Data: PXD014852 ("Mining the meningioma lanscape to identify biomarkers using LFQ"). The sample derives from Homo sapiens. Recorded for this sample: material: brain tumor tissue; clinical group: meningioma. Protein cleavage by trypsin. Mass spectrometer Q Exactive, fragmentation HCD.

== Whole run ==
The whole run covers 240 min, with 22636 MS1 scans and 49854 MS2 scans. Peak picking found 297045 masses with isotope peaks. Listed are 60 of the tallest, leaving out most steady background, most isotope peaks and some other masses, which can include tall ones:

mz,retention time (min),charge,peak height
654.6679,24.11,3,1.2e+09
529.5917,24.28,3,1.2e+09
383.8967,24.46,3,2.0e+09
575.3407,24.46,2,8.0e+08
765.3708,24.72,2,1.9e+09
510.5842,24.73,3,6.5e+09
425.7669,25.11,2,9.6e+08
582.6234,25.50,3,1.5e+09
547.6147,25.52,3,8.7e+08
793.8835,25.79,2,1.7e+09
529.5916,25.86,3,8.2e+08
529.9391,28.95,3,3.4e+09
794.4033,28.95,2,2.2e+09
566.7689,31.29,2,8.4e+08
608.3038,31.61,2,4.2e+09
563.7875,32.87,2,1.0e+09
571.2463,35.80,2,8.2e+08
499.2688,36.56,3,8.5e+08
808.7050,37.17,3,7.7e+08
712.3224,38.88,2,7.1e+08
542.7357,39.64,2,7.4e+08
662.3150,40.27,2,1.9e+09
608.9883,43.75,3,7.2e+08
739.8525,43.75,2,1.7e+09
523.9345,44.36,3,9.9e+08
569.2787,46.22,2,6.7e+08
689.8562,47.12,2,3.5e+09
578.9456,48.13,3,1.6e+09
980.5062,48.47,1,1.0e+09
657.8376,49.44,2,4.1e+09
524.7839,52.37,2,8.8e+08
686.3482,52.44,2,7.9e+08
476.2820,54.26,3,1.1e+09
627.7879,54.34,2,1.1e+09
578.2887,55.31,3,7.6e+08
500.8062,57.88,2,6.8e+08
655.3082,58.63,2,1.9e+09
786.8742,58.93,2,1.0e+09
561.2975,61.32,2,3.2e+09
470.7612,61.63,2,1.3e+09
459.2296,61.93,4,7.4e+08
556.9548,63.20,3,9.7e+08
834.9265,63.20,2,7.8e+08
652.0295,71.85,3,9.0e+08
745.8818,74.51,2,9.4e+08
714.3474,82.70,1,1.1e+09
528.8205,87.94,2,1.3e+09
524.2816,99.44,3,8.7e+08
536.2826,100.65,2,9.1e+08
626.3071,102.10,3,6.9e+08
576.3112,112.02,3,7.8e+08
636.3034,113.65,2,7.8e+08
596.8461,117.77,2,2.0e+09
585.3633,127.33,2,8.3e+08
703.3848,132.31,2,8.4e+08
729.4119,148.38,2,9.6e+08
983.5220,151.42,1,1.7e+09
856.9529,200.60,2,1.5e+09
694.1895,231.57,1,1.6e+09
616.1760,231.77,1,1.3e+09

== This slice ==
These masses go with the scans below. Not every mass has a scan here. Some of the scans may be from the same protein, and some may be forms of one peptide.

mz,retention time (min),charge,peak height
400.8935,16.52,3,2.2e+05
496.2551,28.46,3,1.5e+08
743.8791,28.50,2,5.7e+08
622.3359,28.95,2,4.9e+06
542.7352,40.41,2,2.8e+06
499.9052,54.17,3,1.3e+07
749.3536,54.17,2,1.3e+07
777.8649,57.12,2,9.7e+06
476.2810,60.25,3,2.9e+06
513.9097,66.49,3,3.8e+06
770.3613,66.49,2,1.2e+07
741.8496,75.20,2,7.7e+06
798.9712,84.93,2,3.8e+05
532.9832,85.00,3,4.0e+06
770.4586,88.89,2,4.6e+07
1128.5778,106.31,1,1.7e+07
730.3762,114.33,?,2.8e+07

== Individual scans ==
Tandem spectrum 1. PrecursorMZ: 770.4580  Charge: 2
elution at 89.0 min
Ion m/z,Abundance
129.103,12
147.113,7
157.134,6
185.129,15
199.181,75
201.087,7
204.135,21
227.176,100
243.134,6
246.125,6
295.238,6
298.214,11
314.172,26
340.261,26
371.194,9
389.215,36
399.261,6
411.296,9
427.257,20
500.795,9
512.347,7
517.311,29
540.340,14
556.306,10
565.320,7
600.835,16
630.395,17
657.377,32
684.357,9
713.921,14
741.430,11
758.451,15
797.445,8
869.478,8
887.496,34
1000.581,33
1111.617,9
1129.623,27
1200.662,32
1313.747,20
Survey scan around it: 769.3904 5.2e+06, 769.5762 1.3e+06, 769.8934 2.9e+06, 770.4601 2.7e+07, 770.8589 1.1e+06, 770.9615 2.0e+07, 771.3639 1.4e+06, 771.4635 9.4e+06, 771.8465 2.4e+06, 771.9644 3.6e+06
What it could be:
1) ILLAELEQLKGQGK, firm
Protein: Vimentin (VIM, P08670)
Peak identities:
  129.103 y1-18
  147.113 y1
  157.134 internal LA-28
  185.129 internal LA
  199.181 a2
  201.087 internal AE
  204.135 y2
  227.176 b2
  243.134 internal EL
  298.214 internal LLA
  314.172 internal LAE
  340.261 b3
  371.194 internal LEQ
  389.215 y4
  411.296 b4
  427.257 internal LLAE
  500.795 y9^2+
  512.347 a5
  517.311 y5
  540.340 b5
  556.306 y10-18^2+
  565.320 y10^2+
  600.835 y11^2+
  630.395 y6
  657.377 y12^2+
  713.921 y13^2+
  741.430 y7-17
  758.451 y7
  869.478 y8-18
  887.496 y8
  1000.581 y9
  1111.617 y10-18
  1129.623 y10
  1200.662 y11
  1313.747 y12

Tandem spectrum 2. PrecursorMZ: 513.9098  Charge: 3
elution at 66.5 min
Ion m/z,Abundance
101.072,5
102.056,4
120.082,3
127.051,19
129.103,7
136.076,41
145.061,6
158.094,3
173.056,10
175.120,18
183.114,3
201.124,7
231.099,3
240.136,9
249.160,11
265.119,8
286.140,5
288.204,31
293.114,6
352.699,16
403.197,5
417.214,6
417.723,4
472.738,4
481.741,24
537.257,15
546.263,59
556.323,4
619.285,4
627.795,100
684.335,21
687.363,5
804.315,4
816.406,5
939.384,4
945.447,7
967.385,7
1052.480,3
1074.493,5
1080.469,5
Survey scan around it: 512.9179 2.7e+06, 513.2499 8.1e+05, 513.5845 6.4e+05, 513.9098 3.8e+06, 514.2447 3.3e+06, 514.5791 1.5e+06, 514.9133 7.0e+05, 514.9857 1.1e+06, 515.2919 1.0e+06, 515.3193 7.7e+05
What it could be:
1) GDLYEEEMRELR, firm
Protein: Vimentin (VIM, P08670)
Peak identities:
  102.056 imm E
  136.076 imm Y
  145.061 a2
  158.094 y1-17
  173.056 b2
  175.120 y1
  265.119 internal YE-28
  286.140 b3
  288.204 y2
  293.114 internal YE
  352.699 y5^2+
  472.738 y7-18^2+
  481.741 y7^2+
  537.257 y8-18^2+
  546.263 y8^2+
  556.323 y4-17
  619.285 y9-17^2+
  627.795 y9^2+
  684.335 y10^2+
  687.363 y5-17
  816.406 y6-17
  945.447 y7-17
  1074.493 y8-17

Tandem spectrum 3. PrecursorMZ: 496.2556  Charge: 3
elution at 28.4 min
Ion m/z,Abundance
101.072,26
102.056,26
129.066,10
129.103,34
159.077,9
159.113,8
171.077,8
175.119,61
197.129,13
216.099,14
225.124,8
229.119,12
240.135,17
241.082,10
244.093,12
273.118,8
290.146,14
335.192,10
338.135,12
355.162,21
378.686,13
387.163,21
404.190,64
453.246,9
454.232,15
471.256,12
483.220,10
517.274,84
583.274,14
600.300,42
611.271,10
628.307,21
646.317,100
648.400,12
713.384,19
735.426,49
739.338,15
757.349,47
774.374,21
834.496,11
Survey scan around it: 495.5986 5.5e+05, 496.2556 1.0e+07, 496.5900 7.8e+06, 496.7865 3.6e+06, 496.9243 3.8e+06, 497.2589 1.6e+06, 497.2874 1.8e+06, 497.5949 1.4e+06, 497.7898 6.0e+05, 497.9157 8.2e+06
What it could be:
1) NEKVELQELNDR, firm
Protein: Vimentin (VIM, P08670) (or a close relative)
Peak identities:
  101.072 imm Q
  102.056 imm E
  175.119 y1
  216.099 a2
  229.119 internal VE
  244.093 b2
  273.118 y2-17
  290.146 y2
  355.162 b3-17
  378.686 y6-18^2+
  387.163 y3-17
  404.190 y3
  453.246 b4-18
  454.232 b4-17
  471.256 b4
  517.274 y4
  583.274 b5-17
  600.300 b5
  628.307 y5-18
  646.317 y5
  713.384 b6
  757.349 y6-17
  774.374 y6

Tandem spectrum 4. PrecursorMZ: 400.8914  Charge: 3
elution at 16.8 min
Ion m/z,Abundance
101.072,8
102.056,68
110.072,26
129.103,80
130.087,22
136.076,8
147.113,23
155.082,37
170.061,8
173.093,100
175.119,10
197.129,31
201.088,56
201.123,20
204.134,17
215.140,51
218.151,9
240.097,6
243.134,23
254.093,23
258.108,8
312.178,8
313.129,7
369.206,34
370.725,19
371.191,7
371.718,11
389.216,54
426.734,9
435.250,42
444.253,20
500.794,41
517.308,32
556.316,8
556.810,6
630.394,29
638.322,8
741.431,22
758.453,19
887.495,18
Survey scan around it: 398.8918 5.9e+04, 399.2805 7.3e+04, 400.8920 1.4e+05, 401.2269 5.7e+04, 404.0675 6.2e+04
Against scan 1, this peptide measures about 339.25 Da lighter. Shared peaks include scan 1's y1, y2, y4, y5, y6, y7, y8 and y9^2+. Shifted by that mass: scan 1's b5 to 201.088 (b2 here).
What it could be:
1) AELEQLKGQGK, firm
Protein: Vimentin (VIM, P08670)
Peak identities:
  101.072 imm Q
  102.056 imm E
  129.103 y1-18
  130.087 y1-17
  147.113 y1
  173.093 a2
  201.088 b2
  204.134 y2
  215.140 internal EL-28
  240.097 internal EQ-18
  243.134 internal EL
  258.108 internal EQ
  371.191 internal LEQ
  389.216 y4
  435.250 y8-18^2+
  444.253 y8^2+
  500.794 y9^2+
  517.308 y5
  630.394 y6
  741.431 y7-17
  758.453 y7
  887.495 y8

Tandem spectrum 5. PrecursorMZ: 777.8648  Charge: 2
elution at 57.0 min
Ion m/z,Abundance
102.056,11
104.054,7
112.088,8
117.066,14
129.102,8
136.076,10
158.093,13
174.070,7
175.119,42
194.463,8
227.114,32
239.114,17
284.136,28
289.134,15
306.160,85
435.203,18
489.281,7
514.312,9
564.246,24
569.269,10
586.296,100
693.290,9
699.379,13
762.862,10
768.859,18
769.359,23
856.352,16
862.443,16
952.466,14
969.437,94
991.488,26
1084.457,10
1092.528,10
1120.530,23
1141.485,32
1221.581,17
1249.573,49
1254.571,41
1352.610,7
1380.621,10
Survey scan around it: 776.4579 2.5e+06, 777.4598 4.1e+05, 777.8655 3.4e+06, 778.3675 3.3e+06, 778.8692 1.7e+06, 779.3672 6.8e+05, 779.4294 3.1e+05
What it could be:
1) [+57.0215]-SRLGDLYEEEMR, fair
Protein: Vimentin (VIM, P08670), if the peptide is right
Peak identities:
  102.056 imm E
  104.054 imm M
  112.088 imm R-17
  117.066 a1
  136.076 imm Y
  158.093 y1-17
  175.119 y1
  284.136 b2-17
  289.134 y2-17
  306.160 y2
  435.203 y3
  564.246 y4
  569.269 b5-17
  586.296 b5
  693.290 y5
  699.379 b6
  768.859 parent-18^2+
  769.359 parent-17^2+
  856.352 y6
  862.443 b7
  969.437 y7
  991.488 b8
  1084.457 y8
  1092.528 a9
  1120.530 b9
  1141.485 y9
  1221.581 a10
  1249.573 b10
  1254.571 y10
  1352.610 a11
  1380.621 b11

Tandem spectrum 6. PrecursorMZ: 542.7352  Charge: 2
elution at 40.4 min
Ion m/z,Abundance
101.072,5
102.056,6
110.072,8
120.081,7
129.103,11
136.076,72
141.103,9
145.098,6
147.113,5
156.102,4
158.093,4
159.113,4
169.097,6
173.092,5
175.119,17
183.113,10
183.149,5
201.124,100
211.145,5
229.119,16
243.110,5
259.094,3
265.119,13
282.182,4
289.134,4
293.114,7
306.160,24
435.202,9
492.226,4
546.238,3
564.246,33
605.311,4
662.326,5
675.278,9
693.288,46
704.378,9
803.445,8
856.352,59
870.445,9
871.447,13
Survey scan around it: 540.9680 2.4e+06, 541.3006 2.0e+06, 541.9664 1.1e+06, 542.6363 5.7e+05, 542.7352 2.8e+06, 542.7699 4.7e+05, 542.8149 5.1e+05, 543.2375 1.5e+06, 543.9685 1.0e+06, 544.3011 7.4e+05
What it could be:
1) DLYEEEMR, firm
Protein: Vimentin (VIM, P08670)
Peak identities:
  102.056 imm E
  136.076 imm Y
  158.093 y1-17
  175.119 y1
  201.124 a2
  229.119 b2
  259.094 internal EE
  265.119 internal YE-28
  289.134 y2-17
  293.114 internal YE
  306.160 y2
  435.202 y3
  546.238 y4-18
  564.246 y4
  675.278 y5-18
  693.288 y5
  856.352 y6

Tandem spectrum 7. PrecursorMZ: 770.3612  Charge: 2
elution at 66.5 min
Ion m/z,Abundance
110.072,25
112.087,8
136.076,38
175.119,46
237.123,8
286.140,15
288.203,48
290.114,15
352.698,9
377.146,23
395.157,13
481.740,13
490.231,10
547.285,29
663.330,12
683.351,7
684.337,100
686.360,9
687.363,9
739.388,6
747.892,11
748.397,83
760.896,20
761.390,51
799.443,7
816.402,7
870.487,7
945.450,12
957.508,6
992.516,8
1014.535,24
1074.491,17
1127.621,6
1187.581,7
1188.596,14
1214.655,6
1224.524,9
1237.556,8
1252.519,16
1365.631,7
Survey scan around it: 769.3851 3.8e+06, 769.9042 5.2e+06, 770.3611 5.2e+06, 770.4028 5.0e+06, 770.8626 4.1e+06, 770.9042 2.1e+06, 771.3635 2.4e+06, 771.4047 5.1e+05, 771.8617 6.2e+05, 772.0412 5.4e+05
Same neutral mass as scan 2, at another charge and at about the same time. The peaks in common include scan 2's b3, y1, y2, y7^2+ and y10^2+.
What it could be:
1) GDLYEEEMRELR, good
Protein: Vimentin (VIM, P08670)
Peak identities:
  112.087 imm R-17
  136.076 imm Y
  175.119 y1
  286.140 b3
  288.203 y2
  481.740 y7^2+
  684.337 y10^2+
  687.363 y5-17
  816.402 y6-17
  945.450 y7-17
  1074.491 y8-17
  1224.524 a10
  1237.556 y9-17
  1252.519 b10

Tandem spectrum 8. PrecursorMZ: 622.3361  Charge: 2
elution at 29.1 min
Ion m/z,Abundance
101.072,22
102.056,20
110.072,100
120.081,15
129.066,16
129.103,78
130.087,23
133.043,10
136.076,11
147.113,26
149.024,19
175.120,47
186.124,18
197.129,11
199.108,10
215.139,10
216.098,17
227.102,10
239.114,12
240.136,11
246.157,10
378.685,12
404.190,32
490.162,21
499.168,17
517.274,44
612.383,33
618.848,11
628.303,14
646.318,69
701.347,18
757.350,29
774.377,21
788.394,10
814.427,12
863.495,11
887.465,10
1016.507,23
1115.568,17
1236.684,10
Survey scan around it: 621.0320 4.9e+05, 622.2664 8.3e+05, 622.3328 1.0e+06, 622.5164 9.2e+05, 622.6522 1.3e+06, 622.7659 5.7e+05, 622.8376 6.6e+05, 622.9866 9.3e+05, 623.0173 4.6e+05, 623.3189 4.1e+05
Against scan 3, the neutral mass is about 243.09 Da lighter. Shared peaks include scan 3's y1, y3, y4, y5 and y6.
What it could be:
1) KVELQELNDR, firm
Protein: Vimentin (VIM, P08670) (or a close relative)
Peak identities:
  101.072 imm Q
  102.056 imm E
  175.120 y1
  378.685 y6-18^2+
  404.190 y3
  517.274 y4
  628.303 y5-18
  646.318 y5
  757.350 y6-17
  774.377 y6
  887.465 y7
  1016.507 y8
  1115.568 y9

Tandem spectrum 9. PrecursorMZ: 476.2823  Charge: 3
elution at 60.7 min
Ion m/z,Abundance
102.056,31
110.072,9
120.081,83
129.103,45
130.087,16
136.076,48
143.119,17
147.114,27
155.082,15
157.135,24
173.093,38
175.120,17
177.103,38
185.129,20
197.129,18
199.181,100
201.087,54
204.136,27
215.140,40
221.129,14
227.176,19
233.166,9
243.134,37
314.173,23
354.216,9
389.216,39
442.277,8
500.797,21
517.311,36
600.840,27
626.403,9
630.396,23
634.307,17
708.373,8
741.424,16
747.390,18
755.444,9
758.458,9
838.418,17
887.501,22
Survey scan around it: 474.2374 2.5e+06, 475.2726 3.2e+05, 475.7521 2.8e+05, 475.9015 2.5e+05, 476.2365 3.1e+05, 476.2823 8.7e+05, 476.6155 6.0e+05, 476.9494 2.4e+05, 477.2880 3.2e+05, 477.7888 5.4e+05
Against scan 1, the neutral mass is about 113.08 Da lighter. Recurring here: scan 1's y2, y4, y5, y6, y7, y8, y9^2+ and y11^2+.
What it could be:
1) LLAELEQLKGQGK, firm
Protein: Vimentin (VIM, P08670)
Peak identities:
  102.056 imm E
  129.103 y1-18
  130.087 y1-17
  147.114 y1
  199.181 a2
  204.136 y2
  227.176 b2
  314.173 internal LAE
  389.216 y4
  500.797 y9^2+
  517.311 y5
  600.840 y11^2+
  630.396 y6
  741.424 y7-17
  758.458 y7
  887.501 y8

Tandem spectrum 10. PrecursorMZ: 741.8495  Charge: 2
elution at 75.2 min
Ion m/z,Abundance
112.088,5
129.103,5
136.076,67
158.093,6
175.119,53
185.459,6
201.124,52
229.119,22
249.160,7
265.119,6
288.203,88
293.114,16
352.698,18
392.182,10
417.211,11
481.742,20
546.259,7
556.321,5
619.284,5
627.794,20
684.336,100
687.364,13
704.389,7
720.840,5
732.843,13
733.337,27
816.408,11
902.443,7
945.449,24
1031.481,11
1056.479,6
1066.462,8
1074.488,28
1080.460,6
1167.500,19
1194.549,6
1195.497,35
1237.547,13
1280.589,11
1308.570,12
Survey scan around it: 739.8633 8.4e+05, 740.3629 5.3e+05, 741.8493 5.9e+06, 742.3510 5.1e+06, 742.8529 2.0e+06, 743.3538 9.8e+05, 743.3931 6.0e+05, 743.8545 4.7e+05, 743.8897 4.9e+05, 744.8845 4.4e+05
Against scan 2, the neutral mass is about 57.02 Da lighter. The peaks in common include that scan's y1, y2, y5^2+, y7^2+, y8^2+, y9^2+ and y10^2+. Shifted by that mass: that scan's b3 to 229.119 (b2 here).
What it could be:
1) DLYEEEMRELR, firm
Protein: Vimentin (VIM, P08670)
Peak identities:
  112.088 imm R-17
  136.076 imm Y
  158.093 y1-17
  175.119 y1
  201.124 a2
  229.119 b2
  265.119 internal YE-28
  288.203 y2
  293.114 internal YE
  352.698 y5^2+
  392.182 b3
  481.742 y7^2+
  546.259 y8^2+
  556.321 y4-17
  619.284 y9-17^2+
  627.794 y9^2+
  684.336 y10^2+
  687.364 y5-17
  704.389 y5
  732.843 parent-18^2+
  733.337 parent-17^2+
  816.408 y6-17
  945.449 y7-17
  1066.462 b8
  1074.488 y8-17
  1167.500 a9
  1195.497 b9
  1237.547 y9-17
  1280.589 a10
  1308.570 b10

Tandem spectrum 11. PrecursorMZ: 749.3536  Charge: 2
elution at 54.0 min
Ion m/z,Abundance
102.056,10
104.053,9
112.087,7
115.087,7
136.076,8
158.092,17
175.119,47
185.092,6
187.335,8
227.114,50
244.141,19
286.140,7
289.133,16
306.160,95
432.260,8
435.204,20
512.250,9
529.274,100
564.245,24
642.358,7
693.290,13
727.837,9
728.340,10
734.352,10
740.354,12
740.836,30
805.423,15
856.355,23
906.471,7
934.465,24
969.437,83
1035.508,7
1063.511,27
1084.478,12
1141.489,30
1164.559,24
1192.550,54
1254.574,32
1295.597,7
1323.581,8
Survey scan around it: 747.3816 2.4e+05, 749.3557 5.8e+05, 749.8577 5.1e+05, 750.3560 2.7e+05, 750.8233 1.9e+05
Relative to scan 6, the neutral mass is about 413.24 Da heavier. The peaks in common include that scan's y1, y2, y3, y4, y5 and y6. Moved by the same mass: that scan's b2 to 642.358 (b6 here).
What it could be:
1) SRLGDLYEEEMR, firm
Protein: Vimentin (VIM, P08670)
Peak identities:
  102.056 imm E
  104.053 imm M
  112.087 imm R-17
  136.076 imm Y
  158.092 y1-17
  175.119 y1
  227.114 b2-17
  244.141 b2
  286.140 internal LGD
  289.133 y2-17
  306.160 y2
  435.204 y3
  512.250 b5-17
  529.274 b5
  564.245 y4
  642.358 b6
  693.290 y5
  740.354 parent-18^2+
  740.836 parent-17^2+
  805.423 b7
  856.355 y6
  906.471 a8
  934.465 b8
  969.437 y7
  1035.508 a9
  1063.511 b9
  1141.489 y9
  1164.559 a10
  1192.550 b10
  1254.574 y10
  1295.597 a11
  1323.581 b11

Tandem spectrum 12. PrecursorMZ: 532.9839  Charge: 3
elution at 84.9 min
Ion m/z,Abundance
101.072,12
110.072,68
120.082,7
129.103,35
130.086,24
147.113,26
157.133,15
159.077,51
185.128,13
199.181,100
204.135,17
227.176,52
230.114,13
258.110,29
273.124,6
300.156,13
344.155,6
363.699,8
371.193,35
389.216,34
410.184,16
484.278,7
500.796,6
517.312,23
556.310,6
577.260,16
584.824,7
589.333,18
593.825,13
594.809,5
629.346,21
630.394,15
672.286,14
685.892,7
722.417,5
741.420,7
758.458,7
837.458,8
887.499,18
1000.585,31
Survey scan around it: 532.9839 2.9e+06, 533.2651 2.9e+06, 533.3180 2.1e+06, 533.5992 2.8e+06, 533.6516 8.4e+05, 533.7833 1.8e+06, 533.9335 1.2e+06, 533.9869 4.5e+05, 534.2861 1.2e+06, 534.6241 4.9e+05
Compared with scan 1, the neutral mass is about 57.03 Da heavier. Recurring here: that scan's y2, y4, y5, y6, y7, y8, y9 and y9^2+. Moved by the same mass, divided by the ion's charge: scan 1's y10^2+ to 593.825, y11^2+ to 629.346, y12^2+ to 685.892.
What it could be:
1) ILLAE[+57.0215]LEQLKGQGK, good
Protein: Vimentin (VIM, P08670)
Peak identities:
  101.072 imm Q
  129.103 y1-18
  130.086 y1-17
  147.113 y1
  157.133 internal LA-28
  185.128 internal LA
  199.181 a2
  204.135 y2
  227.176 b2
  230.114 internal AE[+57.0215]-28
  258.110 internal AE[+57.0215]
  300.156 internal E[+57.0215]L
  371.193 internal LAE[+57.0215]
  389.216 y4
  484.278 internal LLAE[+57.0215]
  500.796 y9^2+
  517.312 y5
  584.824 y10-18^2+
  593.825 y10^2+
  629.346 y11^2+
  630.394 y6
  685.892 y12^2+
  741.420 y7-17
  758.458 y7
  887.499 y8
  1000.585 y9

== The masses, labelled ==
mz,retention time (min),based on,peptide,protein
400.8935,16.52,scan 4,AELEQLKGQGK,VIM
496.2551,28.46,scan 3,NEKVELQELNDR,VIM (or a close relative)
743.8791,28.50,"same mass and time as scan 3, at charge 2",NEKVELQELNDR,VIM (or a close relative)
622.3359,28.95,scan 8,KVELQELNDR,VIM (or a close relative)
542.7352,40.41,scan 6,DLYEEEMR,VIM
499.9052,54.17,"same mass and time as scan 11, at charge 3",SRLGDLYEEEMR,VIM
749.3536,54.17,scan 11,SRLGDLYEEEMR,VIM
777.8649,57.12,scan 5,[+57.0215]-SRLGDLYEEEMR (uncertain),"VIM, if the peptide is right"
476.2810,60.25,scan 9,LLAELEQLKGQGK,VIM
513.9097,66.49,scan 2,GDLYEEEMRELR,VIM
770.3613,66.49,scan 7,GDLYEEEMRELR,VIM
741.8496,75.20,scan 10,DLYEEEMRELR,VIM
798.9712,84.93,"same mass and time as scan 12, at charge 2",ILLAE[+57.0215]LEQLKGQGK,VIM
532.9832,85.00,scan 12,ILLAE[+57.0215]LEQLKGQGK,VIM
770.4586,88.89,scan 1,ILLAELEQLKGQGK,VIM
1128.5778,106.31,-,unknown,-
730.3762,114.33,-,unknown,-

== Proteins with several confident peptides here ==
- Scans 1, 2, 3, 4, 6, 7, 8, 9, 10, 11 and 12: 9 peptides of Vimentin (VIM, P08670). These scans cover residues 102-113 and 130-158 of its 466 residues. 2 of the peptides could also come from a close relative. Scan 5 may belong here too.